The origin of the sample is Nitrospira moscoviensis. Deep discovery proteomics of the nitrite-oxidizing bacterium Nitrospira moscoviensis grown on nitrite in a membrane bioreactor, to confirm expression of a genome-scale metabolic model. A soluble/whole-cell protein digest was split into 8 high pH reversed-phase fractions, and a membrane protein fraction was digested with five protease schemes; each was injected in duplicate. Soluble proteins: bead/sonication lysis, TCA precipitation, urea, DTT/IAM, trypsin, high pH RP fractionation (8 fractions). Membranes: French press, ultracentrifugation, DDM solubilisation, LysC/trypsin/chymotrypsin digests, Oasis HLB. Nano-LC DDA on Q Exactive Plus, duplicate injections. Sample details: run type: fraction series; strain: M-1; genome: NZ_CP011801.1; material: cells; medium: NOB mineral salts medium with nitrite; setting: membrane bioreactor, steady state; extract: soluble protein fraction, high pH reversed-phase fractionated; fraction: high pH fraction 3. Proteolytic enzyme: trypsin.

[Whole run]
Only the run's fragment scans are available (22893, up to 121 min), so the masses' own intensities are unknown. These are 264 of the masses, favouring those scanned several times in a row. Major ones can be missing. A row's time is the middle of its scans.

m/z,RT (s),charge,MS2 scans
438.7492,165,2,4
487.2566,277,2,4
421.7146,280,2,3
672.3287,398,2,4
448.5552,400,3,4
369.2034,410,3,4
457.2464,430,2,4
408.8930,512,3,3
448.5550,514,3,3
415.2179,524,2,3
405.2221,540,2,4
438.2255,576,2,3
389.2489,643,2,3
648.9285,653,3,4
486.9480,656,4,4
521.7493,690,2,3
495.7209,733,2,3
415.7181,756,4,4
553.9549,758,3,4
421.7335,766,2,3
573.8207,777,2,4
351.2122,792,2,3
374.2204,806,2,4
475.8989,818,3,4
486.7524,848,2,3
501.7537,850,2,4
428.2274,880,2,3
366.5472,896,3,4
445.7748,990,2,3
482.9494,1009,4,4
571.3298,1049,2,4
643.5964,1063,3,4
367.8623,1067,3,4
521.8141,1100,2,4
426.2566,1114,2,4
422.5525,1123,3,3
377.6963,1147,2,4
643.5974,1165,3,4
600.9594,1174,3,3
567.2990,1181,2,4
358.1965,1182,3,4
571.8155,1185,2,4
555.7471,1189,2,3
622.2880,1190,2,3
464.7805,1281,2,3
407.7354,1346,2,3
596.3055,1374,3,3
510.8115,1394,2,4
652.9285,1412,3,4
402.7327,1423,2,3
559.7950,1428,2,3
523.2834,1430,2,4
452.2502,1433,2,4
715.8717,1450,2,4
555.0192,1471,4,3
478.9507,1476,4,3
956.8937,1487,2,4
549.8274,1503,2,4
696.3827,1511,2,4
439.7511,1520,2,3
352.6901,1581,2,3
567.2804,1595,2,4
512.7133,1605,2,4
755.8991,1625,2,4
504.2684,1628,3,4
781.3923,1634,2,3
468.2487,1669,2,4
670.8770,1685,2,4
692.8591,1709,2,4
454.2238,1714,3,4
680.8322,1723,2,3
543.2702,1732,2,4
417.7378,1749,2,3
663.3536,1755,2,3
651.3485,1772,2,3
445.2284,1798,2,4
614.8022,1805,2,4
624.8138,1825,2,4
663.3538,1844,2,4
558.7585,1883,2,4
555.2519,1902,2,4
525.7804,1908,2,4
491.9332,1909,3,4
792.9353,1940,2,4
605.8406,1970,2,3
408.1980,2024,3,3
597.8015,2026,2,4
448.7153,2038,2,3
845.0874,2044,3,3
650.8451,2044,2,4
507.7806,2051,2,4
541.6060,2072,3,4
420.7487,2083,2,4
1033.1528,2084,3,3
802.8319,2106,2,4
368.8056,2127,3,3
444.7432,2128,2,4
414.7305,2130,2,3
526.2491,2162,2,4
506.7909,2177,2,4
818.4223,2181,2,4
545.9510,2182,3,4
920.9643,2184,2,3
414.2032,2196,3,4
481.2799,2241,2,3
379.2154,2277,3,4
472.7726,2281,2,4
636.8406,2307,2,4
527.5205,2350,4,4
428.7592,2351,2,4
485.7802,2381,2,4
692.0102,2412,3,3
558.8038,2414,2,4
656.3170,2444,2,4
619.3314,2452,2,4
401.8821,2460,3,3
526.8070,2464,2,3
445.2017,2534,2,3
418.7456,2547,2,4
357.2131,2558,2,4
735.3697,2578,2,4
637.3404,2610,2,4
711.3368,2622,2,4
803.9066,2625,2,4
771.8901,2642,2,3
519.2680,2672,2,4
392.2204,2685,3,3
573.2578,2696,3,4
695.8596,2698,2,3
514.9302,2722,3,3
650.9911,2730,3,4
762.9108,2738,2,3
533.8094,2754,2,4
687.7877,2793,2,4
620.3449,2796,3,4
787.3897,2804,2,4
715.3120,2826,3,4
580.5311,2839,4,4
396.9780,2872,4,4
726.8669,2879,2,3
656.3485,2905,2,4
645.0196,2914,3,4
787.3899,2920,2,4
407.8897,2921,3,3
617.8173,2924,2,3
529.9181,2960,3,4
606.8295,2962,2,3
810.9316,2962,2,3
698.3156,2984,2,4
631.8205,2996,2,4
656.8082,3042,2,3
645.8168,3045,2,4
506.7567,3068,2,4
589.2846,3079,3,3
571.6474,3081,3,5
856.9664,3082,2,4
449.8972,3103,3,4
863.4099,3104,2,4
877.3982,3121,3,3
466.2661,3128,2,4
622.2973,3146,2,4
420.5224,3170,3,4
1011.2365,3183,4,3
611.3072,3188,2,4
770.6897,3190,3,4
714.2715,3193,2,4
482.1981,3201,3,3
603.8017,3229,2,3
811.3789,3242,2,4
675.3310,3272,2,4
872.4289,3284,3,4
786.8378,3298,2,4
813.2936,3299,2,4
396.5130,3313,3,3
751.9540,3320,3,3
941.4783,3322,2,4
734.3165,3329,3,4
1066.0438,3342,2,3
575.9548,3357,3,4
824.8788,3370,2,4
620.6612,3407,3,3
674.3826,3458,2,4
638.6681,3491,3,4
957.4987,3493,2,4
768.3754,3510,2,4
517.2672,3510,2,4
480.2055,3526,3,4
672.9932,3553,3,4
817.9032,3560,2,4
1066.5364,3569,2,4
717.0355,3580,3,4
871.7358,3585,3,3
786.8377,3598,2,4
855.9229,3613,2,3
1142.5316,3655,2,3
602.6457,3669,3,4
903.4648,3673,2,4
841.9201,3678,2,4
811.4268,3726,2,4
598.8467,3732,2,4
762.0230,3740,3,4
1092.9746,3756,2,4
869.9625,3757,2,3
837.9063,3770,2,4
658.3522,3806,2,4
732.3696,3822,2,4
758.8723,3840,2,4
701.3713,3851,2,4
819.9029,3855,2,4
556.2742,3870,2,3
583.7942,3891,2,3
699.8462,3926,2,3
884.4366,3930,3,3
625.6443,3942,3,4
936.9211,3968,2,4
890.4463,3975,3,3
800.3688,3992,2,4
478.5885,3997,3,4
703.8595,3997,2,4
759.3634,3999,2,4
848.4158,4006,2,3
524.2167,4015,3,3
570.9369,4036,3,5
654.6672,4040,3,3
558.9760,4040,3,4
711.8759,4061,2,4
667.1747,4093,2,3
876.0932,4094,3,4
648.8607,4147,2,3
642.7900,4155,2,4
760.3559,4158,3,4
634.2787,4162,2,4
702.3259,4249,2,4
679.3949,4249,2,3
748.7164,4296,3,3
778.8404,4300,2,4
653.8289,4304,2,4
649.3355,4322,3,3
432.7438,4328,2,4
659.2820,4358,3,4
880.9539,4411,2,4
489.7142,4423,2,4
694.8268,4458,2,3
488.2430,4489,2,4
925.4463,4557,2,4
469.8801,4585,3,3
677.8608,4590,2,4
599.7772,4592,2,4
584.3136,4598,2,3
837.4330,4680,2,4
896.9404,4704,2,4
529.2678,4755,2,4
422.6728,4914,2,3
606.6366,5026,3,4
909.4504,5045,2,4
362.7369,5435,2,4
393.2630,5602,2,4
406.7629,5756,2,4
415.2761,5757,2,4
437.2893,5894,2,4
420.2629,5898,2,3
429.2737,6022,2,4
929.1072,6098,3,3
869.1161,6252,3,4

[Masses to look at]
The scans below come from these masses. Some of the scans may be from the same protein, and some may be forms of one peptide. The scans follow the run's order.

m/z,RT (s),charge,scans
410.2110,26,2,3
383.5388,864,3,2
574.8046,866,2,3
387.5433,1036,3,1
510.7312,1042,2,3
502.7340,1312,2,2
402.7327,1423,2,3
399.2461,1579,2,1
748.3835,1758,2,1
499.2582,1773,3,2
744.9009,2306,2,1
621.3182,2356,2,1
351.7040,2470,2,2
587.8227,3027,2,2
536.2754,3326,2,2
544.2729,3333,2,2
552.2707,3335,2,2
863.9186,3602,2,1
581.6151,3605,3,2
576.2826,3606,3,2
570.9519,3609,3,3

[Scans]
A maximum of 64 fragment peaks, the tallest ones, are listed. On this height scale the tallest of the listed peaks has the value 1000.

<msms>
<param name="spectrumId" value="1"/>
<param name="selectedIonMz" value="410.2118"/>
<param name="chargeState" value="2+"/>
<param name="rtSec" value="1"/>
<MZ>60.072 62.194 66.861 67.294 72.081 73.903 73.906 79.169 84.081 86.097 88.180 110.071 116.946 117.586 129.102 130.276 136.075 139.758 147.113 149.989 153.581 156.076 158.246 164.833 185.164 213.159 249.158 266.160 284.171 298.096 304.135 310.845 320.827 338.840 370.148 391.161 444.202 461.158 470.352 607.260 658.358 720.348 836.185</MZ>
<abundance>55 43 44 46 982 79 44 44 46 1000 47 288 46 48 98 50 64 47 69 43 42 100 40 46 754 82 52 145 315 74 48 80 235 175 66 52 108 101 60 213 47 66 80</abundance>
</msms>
Sequence: no reliable match

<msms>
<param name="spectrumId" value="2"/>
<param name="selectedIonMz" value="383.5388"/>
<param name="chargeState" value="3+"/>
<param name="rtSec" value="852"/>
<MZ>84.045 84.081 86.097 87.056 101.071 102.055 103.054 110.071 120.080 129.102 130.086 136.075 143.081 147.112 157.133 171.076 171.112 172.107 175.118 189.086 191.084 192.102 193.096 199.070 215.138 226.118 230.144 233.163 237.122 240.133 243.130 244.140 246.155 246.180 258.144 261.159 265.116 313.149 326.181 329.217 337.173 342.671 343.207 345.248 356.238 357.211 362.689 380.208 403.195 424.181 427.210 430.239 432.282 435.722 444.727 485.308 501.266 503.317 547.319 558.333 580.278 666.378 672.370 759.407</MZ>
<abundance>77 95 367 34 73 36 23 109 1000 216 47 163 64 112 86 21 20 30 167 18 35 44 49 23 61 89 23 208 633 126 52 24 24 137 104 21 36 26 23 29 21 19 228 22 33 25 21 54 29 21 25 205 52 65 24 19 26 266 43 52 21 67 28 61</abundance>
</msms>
Sequence: FLESNKSPAR
How sure: 0.99
Other contenders: none close
From: Isocitrate dehydrogenase [NADP] (idh, A0A0K2G8E9)
Assigned peaks: Imm-F 120.080 | Imm-L/I 86.097 | y(3) 343.207 | a(2) 233.163 | y(4) 430.239 | y(1) 175.118 | Imm-K-NH3 84.081 | Imm-E-H2O 84.045 | y(8)-H2O²⁺ 435.722 | int LE-CO 215.138 | y(7) 759.407 | y(7)²⁺ 380.208 | y(5) 558.333 | int LE 243.130 | Imm-E 102.055 | Imm-N 87.056 | y(3)²⁺ 172.107 | y(6) 672.370 | y(9)²⁺ 501.266 | y(8)²⁺ 444.727 | y(2) 246.155 | y(3)-NH3 326.181 | b(2) 261.159

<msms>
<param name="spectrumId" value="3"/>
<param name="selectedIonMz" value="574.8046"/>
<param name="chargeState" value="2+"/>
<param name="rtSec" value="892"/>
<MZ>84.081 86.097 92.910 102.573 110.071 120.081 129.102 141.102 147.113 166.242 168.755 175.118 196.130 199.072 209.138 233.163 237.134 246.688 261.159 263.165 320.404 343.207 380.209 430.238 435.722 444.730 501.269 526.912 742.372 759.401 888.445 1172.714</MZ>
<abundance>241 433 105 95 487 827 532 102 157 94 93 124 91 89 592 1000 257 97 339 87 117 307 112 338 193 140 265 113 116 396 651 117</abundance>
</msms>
The same neutral mass as scan 2, at another charge. The peaks in common include that scan's b(2), y(1), y(3), y(4), y(7), y(7)²⁺, y(8)²⁺ and y(9)²⁺.
Sequence: FLESNKSPAR
How sure: 0.99
Other contenders: none close
From: Isocitrate dehydrogenase [NADP] (idh, A0A0K2G8E9)
Assigned peaks: a(2) 233.163 | Imm-F 120.081 | y(8) 888.445 | Imm-L/I 86.097 | y(7) 759.401 | b(2) 261.159 | y(4) 430.238 | y(3) 343.207 | y(9)²⁺ 501.269 | Imm-K-NH3 84.081 | y(8)-H2O²⁺ 435.722 | y(8)²⁺ 444.730 | y(1) 175.118 | y(7)²⁺ 380.209

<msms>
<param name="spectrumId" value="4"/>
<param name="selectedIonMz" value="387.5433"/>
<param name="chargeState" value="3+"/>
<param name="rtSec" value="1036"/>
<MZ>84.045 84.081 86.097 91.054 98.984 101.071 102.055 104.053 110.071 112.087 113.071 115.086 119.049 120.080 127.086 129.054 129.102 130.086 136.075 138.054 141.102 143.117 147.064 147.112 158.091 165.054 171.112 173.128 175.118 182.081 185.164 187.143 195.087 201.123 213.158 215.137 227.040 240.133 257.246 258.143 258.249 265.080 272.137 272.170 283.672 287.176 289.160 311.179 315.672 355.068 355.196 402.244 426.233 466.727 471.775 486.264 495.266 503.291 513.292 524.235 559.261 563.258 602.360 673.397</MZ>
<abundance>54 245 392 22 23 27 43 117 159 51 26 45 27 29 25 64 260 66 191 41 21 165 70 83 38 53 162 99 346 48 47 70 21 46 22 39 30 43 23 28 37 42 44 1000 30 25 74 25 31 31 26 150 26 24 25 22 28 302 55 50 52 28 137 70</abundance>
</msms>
Sequence: AM[+15.9949]RPSVTLNR
How sure: 0.99
Other contenders: none close
From: Isocitrate dehydrogenase [NADP] (idh, A0A0K2G8E9)
Assigned peaks: Imm-L/I 86.097 | y(1) 175.118 | y(4) 503.291 | y(3) 402.244 | y(5) 602.360 | Imm-M 104.053 | y(2) 289.160 | b(5) 559.261 | Imm-R-NH3 112.087 | y(2)-NH3 272.137 | y(1)-NH3 158.091 | b(5)-CH4SO 495.266 | y(8)²⁺ 471.775 | b(3)-CH4SO 311.179 | y(4)-NH3 486.264

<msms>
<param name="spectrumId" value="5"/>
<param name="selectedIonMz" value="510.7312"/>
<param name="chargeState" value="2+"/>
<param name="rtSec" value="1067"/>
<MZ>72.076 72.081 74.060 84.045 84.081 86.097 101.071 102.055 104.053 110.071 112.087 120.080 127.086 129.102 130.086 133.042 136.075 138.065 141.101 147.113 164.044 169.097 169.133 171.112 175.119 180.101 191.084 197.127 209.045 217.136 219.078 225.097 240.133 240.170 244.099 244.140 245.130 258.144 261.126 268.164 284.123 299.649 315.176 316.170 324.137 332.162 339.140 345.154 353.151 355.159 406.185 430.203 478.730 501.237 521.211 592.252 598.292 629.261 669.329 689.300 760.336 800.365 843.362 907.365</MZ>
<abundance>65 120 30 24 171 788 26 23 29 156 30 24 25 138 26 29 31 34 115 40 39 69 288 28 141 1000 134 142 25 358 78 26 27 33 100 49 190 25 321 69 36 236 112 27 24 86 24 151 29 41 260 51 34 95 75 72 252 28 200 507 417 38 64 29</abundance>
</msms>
Sequence: IM[+15.9949]APADAC[+57.0215]R
How sure: 0.99
Other contenders: none close
From: Isocitrate dehydrogenase [NADP] (idh, A0A0K2G8E9)
Assigned peaks: Imm-L/I 86.097 | y(6) 689.300 | y(7) 760.336 | b(2) 261.126 | y(3) 406.185 | y(6)²⁺ 345.154 | b(2)-CH4SO 197.127 | y(1) 175.119 | b(3) 332.162 | y(4) 521.211 | y(5) 592.252 | b(3)-CH4SO 268.164 | int APAD 355.159 | int PAD 284.123 | prec-CH4SO²⁺ 478.730 | Imm-R-NH3 112.087 | Imm-M 104.053 | Imm-C(cam) 133.042 | y(8) 907.365 | int APA 240.133

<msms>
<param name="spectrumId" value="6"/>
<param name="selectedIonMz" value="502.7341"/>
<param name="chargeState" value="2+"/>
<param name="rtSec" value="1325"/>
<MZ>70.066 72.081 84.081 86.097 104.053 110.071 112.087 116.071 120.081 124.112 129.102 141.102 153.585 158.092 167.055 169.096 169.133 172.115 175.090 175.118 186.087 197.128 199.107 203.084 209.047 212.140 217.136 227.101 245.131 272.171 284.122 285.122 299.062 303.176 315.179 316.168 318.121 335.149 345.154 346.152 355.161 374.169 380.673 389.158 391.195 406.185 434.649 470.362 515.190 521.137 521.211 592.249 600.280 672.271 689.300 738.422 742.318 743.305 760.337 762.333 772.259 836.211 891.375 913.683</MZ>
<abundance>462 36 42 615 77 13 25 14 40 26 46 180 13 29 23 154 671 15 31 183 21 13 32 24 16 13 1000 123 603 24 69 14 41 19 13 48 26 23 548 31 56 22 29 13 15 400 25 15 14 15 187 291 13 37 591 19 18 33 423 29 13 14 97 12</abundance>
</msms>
Compared with scan 5, this peptide measures about 15.99 Da lighter. The peaks in common include that scan's y(1), y(3), y(4), y(5), y(6), y(6)²⁺ and y(7). Shifted by that mass: that scan's b(2) to 245.131, b(3) to 316.168, y(8) to 891.375.
Sequence: IMAPADAC[+57.0215]R
How sure: 0.99
Other contenders: none close
From: Isocitrate dehydrogenase [NADP] (idh, A0A0K2G8E9)
Assigned peaks: a(2) 217.136 | Imm-L/I 86.097 | b(2) 245.131 | y(6) 689.300 | y(6)²⁺ 345.154 | Imm-P 70.066 | y(7) 760.337 | y(3) 406.185 | y(5) 592.249 | y(4) 521.211 | y(1) 175.118 | int AP-CO 141.102 | int AP 169.096 | y(8) 891.375 | Imm-M 104.053 | int PAD 284.122 | int APAD 355.161 | b(3) 316.168 | y(6)-NH3 672.271 | y(7)-NH3 743.305 | int MA-CO 175.090 | y(1)-NH3 158.092 | y(7)²⁺ 380.673 | y(2)-NH3 318.121 | Imm-R-NH3 112.087 | int MA 203.084 | y(2) 335.149 | int PADAC[+57.0215] 515.190 | y(3)-NH3 389.158

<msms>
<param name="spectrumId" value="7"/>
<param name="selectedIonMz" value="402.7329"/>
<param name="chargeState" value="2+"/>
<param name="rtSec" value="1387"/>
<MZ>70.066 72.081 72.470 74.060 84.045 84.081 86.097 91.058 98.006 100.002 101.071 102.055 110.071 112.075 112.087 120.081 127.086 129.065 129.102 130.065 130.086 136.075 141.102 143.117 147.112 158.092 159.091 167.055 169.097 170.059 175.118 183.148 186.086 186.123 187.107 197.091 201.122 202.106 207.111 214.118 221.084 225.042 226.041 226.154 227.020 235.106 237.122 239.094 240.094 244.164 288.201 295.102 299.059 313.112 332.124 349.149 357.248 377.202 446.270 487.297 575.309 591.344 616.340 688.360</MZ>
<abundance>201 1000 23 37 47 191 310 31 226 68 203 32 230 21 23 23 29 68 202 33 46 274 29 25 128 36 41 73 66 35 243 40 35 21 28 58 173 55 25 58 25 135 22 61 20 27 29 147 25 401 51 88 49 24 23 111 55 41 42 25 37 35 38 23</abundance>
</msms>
Sequence: VNAYLPK
How sure: 0.95
Other contenders: none close
From: Isocitrate dehydrogenase [NADP] (idh, A0A0K2G8E9)
Assigned peaks: Imm-V 72.081 | y(2) 244.164 | Imm-L/I 86.097 | Imm-Y 136.075 | y(1)-H2O 129.102 | Imm-P 70.066 | Imm-K-NH3 84.081 | y(1) 147.112 | int NAY 349.149 | y(2)-H2O 226.154 | b(2)-NH3 197.091 | b(2) 214.118 | y(3) 357.248 | y(1)-NH3 130.086 | int NA-CO 158.092 | y(5) 591.344 | int NA 186.086 | int AY 235.106 | int AY-CO 207.111 | y(6)-NH3 688.360 | a(2) 186.123

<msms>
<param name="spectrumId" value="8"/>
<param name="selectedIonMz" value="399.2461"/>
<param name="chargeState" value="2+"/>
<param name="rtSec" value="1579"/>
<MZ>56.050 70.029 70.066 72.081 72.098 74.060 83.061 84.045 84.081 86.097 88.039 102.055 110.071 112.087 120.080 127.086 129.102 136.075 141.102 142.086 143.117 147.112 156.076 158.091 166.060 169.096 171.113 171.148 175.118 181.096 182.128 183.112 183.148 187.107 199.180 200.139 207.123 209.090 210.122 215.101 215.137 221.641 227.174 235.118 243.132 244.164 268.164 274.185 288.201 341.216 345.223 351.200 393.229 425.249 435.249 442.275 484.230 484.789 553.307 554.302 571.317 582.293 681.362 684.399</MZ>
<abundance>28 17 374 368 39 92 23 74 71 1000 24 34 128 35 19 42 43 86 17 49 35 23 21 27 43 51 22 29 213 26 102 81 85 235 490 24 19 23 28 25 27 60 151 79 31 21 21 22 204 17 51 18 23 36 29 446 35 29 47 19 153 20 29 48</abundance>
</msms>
Sequence: LLEPAVR
How sure: 0.99
Other contenders: none close
From: Thioredoxin (trxC, A0A0K2GHB9)
Assigned peaks: Imm-L/I 86.097 | a(2) 199.180 | y(4) 442.275 | Imm-P 70.066 | Imm-V 72.081 | y(1) 175.118 | y(5) 571.317 | b(2) 227.174 | Imm-E-H2O 84.045 | y(4)²⁺ 221.641 | y(3) 345.223 | int PA 169.096 | y(6) 684.399 | y(5)-H2O 553.307 | y(4)-NH3 425.249 | int AV-CO 143.117 | Imm-R-NH3 112.087 | Imm-E 102.055 | int LE 243.132 | y(1)-NH3 158.091 | int LE-CO 215.137 | int AV 171.113 | y(2) 274.185 | int PAV 268.164 | int PA-CO 141.102

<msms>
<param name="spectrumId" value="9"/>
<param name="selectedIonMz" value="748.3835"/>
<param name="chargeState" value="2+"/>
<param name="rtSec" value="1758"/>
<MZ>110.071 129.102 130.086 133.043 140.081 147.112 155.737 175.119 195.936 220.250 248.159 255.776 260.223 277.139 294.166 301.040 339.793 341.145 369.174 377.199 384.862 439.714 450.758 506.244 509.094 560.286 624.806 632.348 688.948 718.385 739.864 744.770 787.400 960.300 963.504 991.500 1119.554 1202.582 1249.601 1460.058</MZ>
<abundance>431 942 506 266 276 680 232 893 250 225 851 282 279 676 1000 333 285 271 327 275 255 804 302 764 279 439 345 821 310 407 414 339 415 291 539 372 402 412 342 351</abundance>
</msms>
Sequence: HRPDVLC[+57.0215]LQETK
How sure: 0.99
Other contenders: none close
From: Exodeoxyribonuclease III (xthA, A0A0K2GJN9)
Assigned peaks: b(2) 294.166 | y(1)-H2O 129.102 | y(2) 248.159 | b(7)²⁺ 439.714 | b(4) 506.244 | y(1) 147.112 | b(2)-NH3 277.139 | y(1)-NH3 130.086 | b(9)²⁺ 560.286 | Imm-H 110.071 | prec-NH3²⁺ 739.864 | y(10) 1202.582 | b(6) 718.385 | b(9) 1119.554 | b(8) 991.500 | b(10)²⁺ 624.806 | y(3) 377.199 | Imm-C(cam) 133.043

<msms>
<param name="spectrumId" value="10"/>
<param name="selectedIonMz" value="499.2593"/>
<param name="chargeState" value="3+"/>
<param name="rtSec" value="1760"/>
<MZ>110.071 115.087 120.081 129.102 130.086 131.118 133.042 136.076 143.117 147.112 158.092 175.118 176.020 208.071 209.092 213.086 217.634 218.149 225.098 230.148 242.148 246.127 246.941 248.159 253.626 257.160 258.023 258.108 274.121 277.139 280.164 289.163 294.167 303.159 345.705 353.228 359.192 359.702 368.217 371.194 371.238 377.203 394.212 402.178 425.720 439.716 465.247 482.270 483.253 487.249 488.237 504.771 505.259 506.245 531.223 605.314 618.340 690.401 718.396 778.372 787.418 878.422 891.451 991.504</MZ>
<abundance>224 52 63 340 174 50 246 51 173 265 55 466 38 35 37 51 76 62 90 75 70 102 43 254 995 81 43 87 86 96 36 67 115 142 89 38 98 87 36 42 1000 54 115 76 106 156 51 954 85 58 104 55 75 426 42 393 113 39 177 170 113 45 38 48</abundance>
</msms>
Same neutral mass as scan 9, at another charge and at about the same time. The peaks in common include that scan's b(2), b(4), b(6), b(7)²⁺, b(8), y(1), y(2) and y(3).
Sequence: HRPDVLC[+57.0215]LQETK
How sure: 0.99
Other contenders: none close
From: Exodeoxyribonuclease III (xthA, A0A0K2GJN9)
Assigned peaks: b(4)²⁺ 253.626 | b(4) 506.245 | b(5) 605.314 | y(1)-H2O 129.102 | y(1) 147.112 | y(2) 248.159 | Imm-C(cam) 133.042 | Imm-H 110.071 | b(6) 718.396 | y(1)-NH3 130.086 | y(6) 778.372 | b(7)²⁺ 439.716 | b(5)²⁺ 303.159 | b(2) 294.167 | y(5) 618.340 | b(4)-H2O 488.237 | int LC[+57.0215]-CO 246.127 | y(3)-H2O 359.192 | b(2)-NH3 277.139 | int QE 258.108 | b(6)²⁺ 359.702 | int LC[+57.0215] 274.121 | int C[+57.0215]LQ 402.178 | y(4) 505.259 | y(2)-H2O 230.148 | int LQ 242.148 | y(4)-H2O 487.249 | y(3) 377.203 | int PD 213.086 | b(8) 991.504 | b(7) 878.422 | int C[+57.0215]LQE 531.223 | a(6) 690.401 | y(7) 891.451

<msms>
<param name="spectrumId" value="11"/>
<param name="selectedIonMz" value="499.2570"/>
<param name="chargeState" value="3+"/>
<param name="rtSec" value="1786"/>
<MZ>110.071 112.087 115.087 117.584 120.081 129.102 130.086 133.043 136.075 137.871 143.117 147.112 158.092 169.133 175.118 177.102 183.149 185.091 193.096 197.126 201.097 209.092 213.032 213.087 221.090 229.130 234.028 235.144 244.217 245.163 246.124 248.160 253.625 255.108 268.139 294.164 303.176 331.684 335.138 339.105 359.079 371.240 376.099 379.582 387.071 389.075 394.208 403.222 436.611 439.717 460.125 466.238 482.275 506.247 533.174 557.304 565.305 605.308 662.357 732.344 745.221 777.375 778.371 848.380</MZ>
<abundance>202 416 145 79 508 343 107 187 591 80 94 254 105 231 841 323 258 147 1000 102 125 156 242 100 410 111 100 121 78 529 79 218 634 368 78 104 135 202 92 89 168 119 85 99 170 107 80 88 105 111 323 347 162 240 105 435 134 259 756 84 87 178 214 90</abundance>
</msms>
Same neutral mass as scan 9, at another charge and at about the same time. The peaks in common include that scan's b(2), b(4), b(7)²⁺, y(1) and y(2).
Sequence: HRPDVLC[+57.0215]LQETK
How sure: 0.99
Other contenders: none close
From: Exodeoxyribonuclease III (xthA, A0A0K2GJN9)
Assigned peaks: b(4)²⁺ 253.625 | Imm-R-NH3 112.087 | y(1)-H2O 129.102 | b(5) 605.308 | y(1) 147.112 | b(4) 506.247 | y(2) 248.160 | y(6) 778.371 | Imm-H 110.071 | Imm-C(cam) 133.043 | b(7)²⁺ 439.717 | y(1)-NH3 130.086 | b(2) 294.164

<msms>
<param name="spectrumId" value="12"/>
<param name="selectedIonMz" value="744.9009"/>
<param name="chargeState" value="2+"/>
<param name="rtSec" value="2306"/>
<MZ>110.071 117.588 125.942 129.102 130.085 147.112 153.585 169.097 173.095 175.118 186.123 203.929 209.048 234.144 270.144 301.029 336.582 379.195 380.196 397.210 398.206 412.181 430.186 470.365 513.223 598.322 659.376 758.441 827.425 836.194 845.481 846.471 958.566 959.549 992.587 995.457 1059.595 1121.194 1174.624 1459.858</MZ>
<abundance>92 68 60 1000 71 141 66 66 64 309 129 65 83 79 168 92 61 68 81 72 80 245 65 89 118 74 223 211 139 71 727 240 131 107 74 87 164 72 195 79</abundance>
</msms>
Sequence: EGKDTISVTGNVLR
How sure: 0.99
Other contenders: none close
From: Isocitrate dehydrogenase [NADP] (idh, A0A0K2G8E9)
Assigned peaks: y(8) 845.481 | y(1) 175.118 | b(4)-H2O 412.181 | y(6) 659.376 | y(7) 758.441 | y(11) 1174.624 | y(10) 1059.595 | y(9) 958.566 | b(5)-H2O 513.223 | b(4) 430.186

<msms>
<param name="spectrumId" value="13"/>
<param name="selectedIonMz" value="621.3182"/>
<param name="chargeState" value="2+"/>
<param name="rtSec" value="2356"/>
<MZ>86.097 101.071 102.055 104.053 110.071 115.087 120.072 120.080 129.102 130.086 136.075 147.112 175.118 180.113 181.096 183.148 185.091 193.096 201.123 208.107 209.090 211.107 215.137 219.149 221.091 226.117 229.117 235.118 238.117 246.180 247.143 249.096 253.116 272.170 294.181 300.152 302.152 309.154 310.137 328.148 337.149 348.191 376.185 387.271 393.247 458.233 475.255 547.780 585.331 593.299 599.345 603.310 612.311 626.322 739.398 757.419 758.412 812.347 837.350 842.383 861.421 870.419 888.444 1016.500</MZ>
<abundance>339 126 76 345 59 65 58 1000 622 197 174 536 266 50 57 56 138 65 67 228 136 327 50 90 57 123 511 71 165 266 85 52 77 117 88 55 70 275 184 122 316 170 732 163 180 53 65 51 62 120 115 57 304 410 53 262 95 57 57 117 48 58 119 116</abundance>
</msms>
Sequence: QPGAMGTPDIVR
How sure: 0.99
Other contenders: none close
From: Thioredoxin (trxC, A0A0K2GHB9)
Assigned peaks: Imm-M 104.053 | Imm-L/I 86.097 | b(4)-NH3 337.149 | prec-H2O²⁺ 612.311 | y(1) 175.118 | y(7) 757.419 | b(2)-H2O 208.107 | y(3) 387.271 | b(2)-NH3 209.090 | a(1) 101.071 | b(2) 226.117 | y(8) 888.444 | y(10) 1016.500 | y(5) 599.345 | b(9)-H2O 837.350 | y(7)-H2O 739.398

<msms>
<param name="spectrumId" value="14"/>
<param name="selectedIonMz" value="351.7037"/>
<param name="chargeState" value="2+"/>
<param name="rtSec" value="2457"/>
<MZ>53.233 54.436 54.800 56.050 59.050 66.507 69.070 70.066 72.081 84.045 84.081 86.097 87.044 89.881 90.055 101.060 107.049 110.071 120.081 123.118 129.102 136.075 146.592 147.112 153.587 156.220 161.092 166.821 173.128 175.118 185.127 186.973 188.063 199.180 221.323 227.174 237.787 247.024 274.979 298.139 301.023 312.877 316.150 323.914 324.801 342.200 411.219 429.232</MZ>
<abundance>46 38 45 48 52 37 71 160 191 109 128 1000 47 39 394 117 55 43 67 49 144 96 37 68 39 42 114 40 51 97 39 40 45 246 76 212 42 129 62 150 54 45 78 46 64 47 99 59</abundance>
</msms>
Sequence: IIDSIAA
How sure: 0.50
Other contenders: LLDSLAA (confidence 0.50)
From: Isocitrate dehydrogenase [NADP] (idh, A0A0K2G8E9)
Assigned peaks, taking the likeliest candidate: Imm-L/I 86.097 | y(1) 90.055 | a(2) 199.180 | b(2) 227.174 | int IDS-H2O 298.139 | y(2) 161.092 | b(4)-H2O 411.219 | int IDS 316.150 | b(4) 429.232 | b(3) 342.200 | int IA 185.127

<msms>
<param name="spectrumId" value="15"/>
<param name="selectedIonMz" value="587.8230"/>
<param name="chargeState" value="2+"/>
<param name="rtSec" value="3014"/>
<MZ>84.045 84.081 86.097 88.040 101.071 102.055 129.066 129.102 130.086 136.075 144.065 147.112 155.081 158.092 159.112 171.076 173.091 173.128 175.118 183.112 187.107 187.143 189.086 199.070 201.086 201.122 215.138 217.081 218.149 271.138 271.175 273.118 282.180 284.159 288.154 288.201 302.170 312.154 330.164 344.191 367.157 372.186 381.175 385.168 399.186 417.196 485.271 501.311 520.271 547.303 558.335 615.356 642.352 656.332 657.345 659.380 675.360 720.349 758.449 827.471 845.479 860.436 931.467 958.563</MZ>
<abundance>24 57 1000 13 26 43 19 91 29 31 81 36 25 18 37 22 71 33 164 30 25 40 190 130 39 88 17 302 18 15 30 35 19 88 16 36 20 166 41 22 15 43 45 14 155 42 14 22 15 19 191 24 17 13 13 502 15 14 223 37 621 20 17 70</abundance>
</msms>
Compared with scan 12, the neutral mass is about 314.16 Da lighter. The peaks in common include scan 12's y(1), y(6), y(7), y(8) and y(9).
Sequence: DTISVTGNVLR
How sure: 0.99
Other contenders: none close
From: Isocitrate dehydrogenase [NADP] (idh, A0A0K2G8E9)
Assigned peaks: Imm-L/I 86.097 | y(8) 845.479 | y(6) 659.380 | b(2) 217.081 | y(7) 758.449 | y(5) 558.335 | a(2) 189.086 | b(3)-H2O 312.154 | y(1) 175.118 | b(4)-H2O 399.186 | b(2)-H2O 199.070 | int IS 201.122 | y(9) 958.563 | int VTGN 372.186 | b(4) 417.196 | b(3) 330.164 | int TI-CO 187.143 | int SV-CO 159.112 | y(8)-H2O 827.471 | y(2) 288.201 | int TGN 273.118 | int IS-CO 173.128 | int IS-H2O 183.112 | y(2)-NH3 271.175 | int SV 187.107 | y(4) 501.311 | a(3) 302.170 | y(1)-NH3 158.092 | int TI 215.138 | y(6)-NH3 642.352 | int SVT 288.154 | int GNV 271.138 | a(1) 88.040

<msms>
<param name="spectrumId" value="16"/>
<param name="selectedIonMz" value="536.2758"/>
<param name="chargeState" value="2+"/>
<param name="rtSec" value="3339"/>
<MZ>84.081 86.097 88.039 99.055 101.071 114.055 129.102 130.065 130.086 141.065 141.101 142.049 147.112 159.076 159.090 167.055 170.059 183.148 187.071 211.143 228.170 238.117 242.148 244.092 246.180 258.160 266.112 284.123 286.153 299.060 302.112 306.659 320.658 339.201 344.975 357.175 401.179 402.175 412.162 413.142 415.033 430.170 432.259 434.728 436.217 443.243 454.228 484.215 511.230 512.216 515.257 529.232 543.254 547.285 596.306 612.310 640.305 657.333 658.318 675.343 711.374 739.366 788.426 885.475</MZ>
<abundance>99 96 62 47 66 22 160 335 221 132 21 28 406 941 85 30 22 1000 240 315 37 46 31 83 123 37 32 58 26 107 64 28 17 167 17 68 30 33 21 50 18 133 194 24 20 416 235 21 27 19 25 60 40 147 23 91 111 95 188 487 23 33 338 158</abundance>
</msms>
Sequence: DAPIQDWVK
How sure: 0.99
Other contenders: none close
From: Isocitrate dehydrogenase [NADP] (idh, A0A0K2G8E9)
Assigned peaks: int PI-CO 183.148 | a(2) 159.076 | y(5) 675.343 | y(7)²⁺ 443.243 | y(1) 147.112 | y(6) 788.426 | int PI 211.143 | b(2) 187.071 | int PIQD 454.228 | y(1)-NH3 130.086 | y(3) 432.259 | y(5)-NH3 658.318 | int PIQ 339.201 | y(1)-H2O 129.102 | y(7) 885.475 | y(4) 547.285 | int QDW 430.170 | y(2) 246.180 | int PIQDW 640.305 | Imm-K-NH3 84.081 | Imm-L/I 86.097 | y(5)-H2O 657.333 | Imm-W 159.090 | int QD 244.092 | int IQD 357.175 | Imm-Q 101.071 | int DW 302.112 | a(1) 88.039 | b(3) 284.123 | int IQDW 543.254 | y(2)-H2O 228.170 | int WV-CO 258.160 | b(3)-H2O 266.112 | int IQ 242.148 | int DWV 401.179 | int WV 286.153 | y(7)-NH3²⁺ 434.728

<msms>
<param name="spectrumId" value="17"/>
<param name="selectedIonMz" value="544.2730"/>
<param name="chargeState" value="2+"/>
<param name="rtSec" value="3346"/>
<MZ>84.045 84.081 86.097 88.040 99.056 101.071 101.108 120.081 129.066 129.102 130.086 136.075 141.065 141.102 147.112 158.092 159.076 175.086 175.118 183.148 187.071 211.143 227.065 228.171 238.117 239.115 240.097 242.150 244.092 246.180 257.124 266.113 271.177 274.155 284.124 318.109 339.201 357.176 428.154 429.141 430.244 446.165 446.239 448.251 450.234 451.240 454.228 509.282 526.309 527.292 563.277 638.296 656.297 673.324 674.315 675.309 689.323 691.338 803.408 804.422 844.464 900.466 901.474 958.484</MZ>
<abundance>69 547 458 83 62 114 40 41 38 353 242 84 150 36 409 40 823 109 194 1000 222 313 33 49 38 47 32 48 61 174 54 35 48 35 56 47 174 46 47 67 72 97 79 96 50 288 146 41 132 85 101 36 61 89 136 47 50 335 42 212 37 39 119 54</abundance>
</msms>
Relative to scan 16, the neutral mass is about 15.99 Da heavier. The peaks in common include that scan's b(2), b(3), y(1) and y(2). Shifted by that mass: that scan's y(3) to 448.251, y(4) to 563.277, y(5) to 691.338, y(6) to 804.422, y(7) to 901.474.
Sequence: DAPIQDW[+15.9949]VK
How sure: 0.75
Other contenders: none close
From: Isocitrate dehydrogenase [NADP] (idh, A0A0K2G8E9), if the peptide is right
Assigned peaks: int PI-CO 183.148 | a(2) 159.076 | Imm-K-NH3 84.081 | Imm-L/I 86.097 | y(1) 147.112 | y(1)-H2O 129.102 | y(5) 691.338 | int PI 211.143 | y(7)²⁺ 451.240 | y(1)-NH3 130.086 | b(2) 187.071 | y(6) 804.422 | int PIQ 339.201 | y(2) 246.180 | int PIQD 454.228 | y(5)-NH3 674.315 | y(7) 901.474 | Imm-Q 101.071 | y(4) 563.277 | int QDW[+15.9949] 446.165 | y(3) 448.251 | y(5)-H2O 673.324 | a(1) 88.040 | y(3)-H2O 430.244 | Imm-Q-NH3 84.045 | int QD 244.092 | int PIQDW[+15.9949] 656.297 | b(3) 284.124 | y(2)-H2O 228.171 | int IQ 242.150 | int DW[+15.9949] 318.109 | int IQD 357.176 | Imm-K 101.108 | b(3)-H2O 266.113

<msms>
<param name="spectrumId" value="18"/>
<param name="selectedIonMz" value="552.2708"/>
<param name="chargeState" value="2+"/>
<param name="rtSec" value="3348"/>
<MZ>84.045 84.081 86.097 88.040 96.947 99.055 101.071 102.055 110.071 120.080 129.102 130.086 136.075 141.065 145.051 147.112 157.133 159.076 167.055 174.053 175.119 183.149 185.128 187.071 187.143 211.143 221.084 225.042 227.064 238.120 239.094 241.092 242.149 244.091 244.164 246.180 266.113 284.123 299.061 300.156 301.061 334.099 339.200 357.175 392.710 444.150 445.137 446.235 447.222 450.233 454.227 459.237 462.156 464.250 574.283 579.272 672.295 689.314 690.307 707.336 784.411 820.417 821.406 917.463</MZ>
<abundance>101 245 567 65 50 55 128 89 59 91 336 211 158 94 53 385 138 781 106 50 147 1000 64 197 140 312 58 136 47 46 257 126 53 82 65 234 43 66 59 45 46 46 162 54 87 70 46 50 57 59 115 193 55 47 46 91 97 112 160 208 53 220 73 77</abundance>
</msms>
Against scan 16, the neutral mass is about 31.99 Da heavier. The peaks in common include scan 16's b(2), b(3), y(1) and y(2). Moved by the same mass: scan 16's y(3) to 464.250, y(4) to 579.272, y(5) to 707.336, y(6) to 820.417, y(7) to 917.463.
Sequence: DAPIQDW[+31.9898]VK
How sure: 0.90
Other contenders: none close
From: Isocitrate dehydrogenase [NADP] (idh, A0A0K2G8E9)
Assigned peaks: int PI-CO 183.149 | a(2) 159.076 | Imm-L/I 86.097 | y(1) 147.112 | y(1)-H2O 129.102 | int PI 211.143 | Imm-K-NH3 84.081 | y(2) 246.180 | y(6) 820.417 | y(1)-NH3 130.086 | y(5) 707.336 | b(2) 187.071 | y(7)²⁺ 459.237 | int PIQ 339.200 | y(5)-NH3 690.307 | Imm-Q 101.071 | int PIQD 454.227 | y(5)-H2O 689.314 | Imm-Q-NH3 84.045 | int PIQDW[+31.9898] 672.295 | y(4) 579.272 | int QD 244.091 | y(7) 917.463 | b(3) 284.123 | a(1) 88.040 | y(7)-H2O²⁺ 450.233 | y(3)-NH3 447.222 | int IQD 357.175 | int IQ 242.149 | y(3)-H2O 446.235 | y(3) 464.250 | int DW[+31.9898] 334.099 | b(3)-H2O 266.113

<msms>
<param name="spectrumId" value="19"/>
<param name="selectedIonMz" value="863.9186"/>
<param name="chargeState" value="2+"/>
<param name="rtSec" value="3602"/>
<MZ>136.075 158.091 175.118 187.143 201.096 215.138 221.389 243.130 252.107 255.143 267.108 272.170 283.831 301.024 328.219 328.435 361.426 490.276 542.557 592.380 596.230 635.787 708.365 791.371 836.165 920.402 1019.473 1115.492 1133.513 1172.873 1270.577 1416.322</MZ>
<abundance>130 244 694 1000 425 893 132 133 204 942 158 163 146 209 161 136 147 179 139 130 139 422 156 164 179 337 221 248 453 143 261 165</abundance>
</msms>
Sequence: TLLEHNVEEGDIW[+15.9949]R
How sure: 0.75
Other contenders: none close
From: Isocitrate dehydrogenase [NADP] (idh, A0A0K2G8E9), if the peptide is right
Assigned peaks: a(2) 187.143 | b(2) 215.138 | y(1) 175.118 | y(9) 1133.513 | y(10)²⁺ 635.787 | y(7) 920.402 | y(10) 1270.577 | y(9)-H2O 1115.492 | y(1)-NH3 158.091 | y(8) 1019.473 | int HN 252.107 | y(3) 490.276 | y(6) 791.371 | b(3) 328.219 | int EH 267.108 | b(6) 708.365 | int LE 243.130

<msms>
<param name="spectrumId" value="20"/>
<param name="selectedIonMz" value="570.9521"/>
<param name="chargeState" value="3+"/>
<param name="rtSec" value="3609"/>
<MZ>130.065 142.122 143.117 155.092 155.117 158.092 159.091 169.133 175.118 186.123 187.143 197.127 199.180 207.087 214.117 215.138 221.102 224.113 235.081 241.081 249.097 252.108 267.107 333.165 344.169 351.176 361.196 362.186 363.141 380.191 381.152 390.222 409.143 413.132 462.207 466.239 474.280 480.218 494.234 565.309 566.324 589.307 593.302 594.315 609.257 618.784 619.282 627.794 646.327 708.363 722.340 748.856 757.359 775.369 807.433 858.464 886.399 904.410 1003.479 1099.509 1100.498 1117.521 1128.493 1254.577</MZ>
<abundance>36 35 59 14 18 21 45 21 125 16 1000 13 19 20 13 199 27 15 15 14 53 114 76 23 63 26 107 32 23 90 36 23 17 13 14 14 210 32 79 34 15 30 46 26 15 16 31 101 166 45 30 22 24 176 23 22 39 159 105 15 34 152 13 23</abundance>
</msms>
Sequence: TLLEHNVEEGDIWR
How sure: 0.99
Other contenders: none close
From: Isocitrate dehydrogenase [NADP] (idh, A0A0K2G8E9)
Assigned peaks: a(2) 187.143 | y(3) 474.280 | b(2) 215.138 | y(6) 775.369 | y(5) 646.327 | y(7) 904.410 | y(9) 1117.521 | y(1) 175.118 | int HN 252.108 | y(2) 361.196 | y(8) 1003.479 | y(10)²⁺ 627.794 | int LEH 380.191 | int LEHN 494.234 | int EH 267.107 | y(2)-NH3 344.169 | int EH-H2O 249.097 | b(6) 708.363 | Imm-W 159.091 | y(7)-H2O 886.399 | int EHN 381.152 | y(9)-NH3 1100.498 | int EHNV 480.218 | b(11)²⁺ 619.282 | y(4) 589.307 | int HNV 351.176 | y(6)-H2O 757.359 | y(10) 1254.577 | b(7) 807.433 | int EHN-H2O 363.141 | y(12)²⁺ 748.856 | y(1)-NH3 158.092 | y(10)-H2O²⁺ 618.784 | int NV-CO 186.123 | int HN-CO 224.113 | y(9)-H2O 1099.509 | b(2)-H2O 197.127 | int NV 214.117

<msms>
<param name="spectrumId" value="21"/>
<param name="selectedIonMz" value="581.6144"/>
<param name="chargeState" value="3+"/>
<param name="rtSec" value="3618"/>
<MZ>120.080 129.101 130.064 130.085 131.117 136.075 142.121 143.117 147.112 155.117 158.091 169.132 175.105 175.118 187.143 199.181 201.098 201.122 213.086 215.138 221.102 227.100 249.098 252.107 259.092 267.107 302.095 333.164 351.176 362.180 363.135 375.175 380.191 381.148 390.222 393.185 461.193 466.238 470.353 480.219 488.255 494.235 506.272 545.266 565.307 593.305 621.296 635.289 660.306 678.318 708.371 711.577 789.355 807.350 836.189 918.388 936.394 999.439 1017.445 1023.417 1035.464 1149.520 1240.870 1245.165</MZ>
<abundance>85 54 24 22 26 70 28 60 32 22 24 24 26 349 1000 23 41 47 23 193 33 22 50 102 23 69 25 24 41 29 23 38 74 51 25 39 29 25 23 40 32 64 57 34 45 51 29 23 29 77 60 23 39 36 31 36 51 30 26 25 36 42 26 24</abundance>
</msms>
Compared with scan 20, the neutral mass is about 31.99 Da heavier. The peaks in common include that scan's b(2), b(6) and y(1). Shifted by that mass: that scan's y(2) to 393.185, y(3) to 506.272, y(4) to 621.296, y(5) to 678.318, y(6) to 807.350.
Sequence: TLLEHNVEEGDIW[+31.9898]R
How sure: 0.90
Other contenders: none close
From: Isocitrate dehydrogenase [NADP] (idh, A0A0K2G8E9)
Assigned peaks: a(2) 187.143 | y(1) 175.118 | b(2) 215.138 | int HN 252.107 | y(5) 678.318 | int LEH 380.191 | int EH 267.107 | int LEHN 494.235 | b(6) 708.371 | y(3) 506.272 | int EHN 381.148 | y(7) 936.394 | int EH-H2O 249.098 | y(9) 1149.520 | int HNV 351.176 | int EHNV 480.219 | y(6)-H2O 789.355 | y(2) 393.185 | y(2)-H2O 375.175 | y(6) 807.350 | y(8) 1035.464 | y(7)-H2O 918.388 | y(3)-H2O 488.255 | int LEH-H2O 362.180 | y(5)-H2O 660.306 | y(4) 621.296 | y(8)-H2O 1017.445 | int EGD 302.095 | y(1)-NH3 158.091 | int EE 259.092 | y(10)-NH3²⁺ 635.289

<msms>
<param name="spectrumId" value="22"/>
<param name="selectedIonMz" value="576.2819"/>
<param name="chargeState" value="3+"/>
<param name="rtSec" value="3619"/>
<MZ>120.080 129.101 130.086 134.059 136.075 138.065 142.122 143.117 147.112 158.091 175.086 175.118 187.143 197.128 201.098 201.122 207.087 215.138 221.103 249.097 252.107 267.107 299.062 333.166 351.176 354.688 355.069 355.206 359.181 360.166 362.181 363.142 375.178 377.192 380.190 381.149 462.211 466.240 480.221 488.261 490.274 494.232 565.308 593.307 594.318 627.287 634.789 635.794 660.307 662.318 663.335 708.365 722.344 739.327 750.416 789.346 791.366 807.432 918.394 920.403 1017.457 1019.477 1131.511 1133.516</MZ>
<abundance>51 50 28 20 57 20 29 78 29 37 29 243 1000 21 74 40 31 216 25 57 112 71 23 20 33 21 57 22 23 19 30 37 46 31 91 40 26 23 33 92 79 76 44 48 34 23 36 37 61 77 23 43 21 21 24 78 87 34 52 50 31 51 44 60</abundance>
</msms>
Compared with scan 20, this peptide measures about 15.99 Da heavier. Recurring here: that scan's b(2), b(6), b(7) and y(1). Shifted by that mass: scan 20's y(2) to 377.192, y(3) to 490.274, y(5) to 662.318, y(6) to 791.366, y(7) to 920.403.
Sequence: TLLEHNVEEGDIW[+15.9949]R
How sure: 0.90
Other contenders: none close
From: Isocitrate dehydrogenase [NADP] (idh, A0A0K2G8E9)
Assigned peaks: a(2) 187.143 | y(1) 175.118 | b(2) 215.138 | int HN 252.107 | int LEH 380.190 | y(6) 791.366 | y(3) 490.274 | y(5) 662.318 | int LEHN 494.232 | int EH 267.107 | y(9) 1133.516 | int EH-H2O 249.097 | y(8) 1019.477 | y(7) 920.403 | b(6) 708.365 | int EHN 381.149 | y(1)-NH3 158.091 | int EHN-H2O 363.142 | y(10)²⁺ 635.794 | b(7) 807.432 | b(5) 594.318 | int EHNV 480.221 | int HNV 351.176 | y(2) 377.192 | int LEH-H2O 362.181 | y(2)-H2O 359.181 | b(6)²⁺ 354.688 | b(2)-H2O 197.128 | y(2)-NH3 360.166

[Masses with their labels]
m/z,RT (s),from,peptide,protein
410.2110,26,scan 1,unknown,-
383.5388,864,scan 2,FLESNKSPAR,idh
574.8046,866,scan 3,FLESNKSPAR,idh
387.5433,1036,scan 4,AM[+15.9949]RPSVTLNR,idh
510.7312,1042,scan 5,IM[+15.9949]APADAC[+57.0215]R,idh
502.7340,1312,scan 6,IMAPADAC[+57.0215]R,idh
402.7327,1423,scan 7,VNAYLPK,idh
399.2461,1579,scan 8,LLEPAVR,trxC
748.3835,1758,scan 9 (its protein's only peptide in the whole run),HRPDVLC[+57.0215]LQETK,xthA (rests on one peptide)
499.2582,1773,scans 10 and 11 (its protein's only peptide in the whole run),HRPDVLC[+57.0215]LQETK,xthA (rests on one peptide)
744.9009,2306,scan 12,EGKDTISVTGNVLR,idh
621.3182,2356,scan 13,QPGAMGTPDIVR,trxC
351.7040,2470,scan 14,IIDSIAA (I or L uncertain),idh
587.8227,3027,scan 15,DTISVTGNVLR,idh
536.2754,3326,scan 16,DAPIQDWVK,idh
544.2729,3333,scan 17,DAPIQDW[+15.9949]VK (uncertain),"idh, if the peptide is right"
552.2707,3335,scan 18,DAPIQDW[+31.9898]VK,idh
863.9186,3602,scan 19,TLLEHNVEEGDIW[+15.9949]R (uncertain),"idh, if the peptide is right"
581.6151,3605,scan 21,TLLEHNVEEGDIW[+31.9898]R,idh
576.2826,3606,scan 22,TLLEHNVEEGDIW[+15.9949]R,idh
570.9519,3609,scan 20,TLLEHNVEEGDIWR,idh

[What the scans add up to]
- Scans 2, 3, 4, 5, 6, 7, 12, 14, 15, 16, 18, 20, 21 and 22: 9 peptides of Isocitrate dehydrogenase [NADP] (idh, A0A0K2G8E9). These scans cover residues 445-458, 464-472, 503-509, 519-527, 535-548, 641-650 and 727-743 of its 743 residues. Scans 17 and 19 may belong here too.
- Scans 8 and 13: 2 peptides of Thioredoxin (trxC, A0A0K2GHB9). These scans cover residues 85-91 and 127-138 of its 144 residues.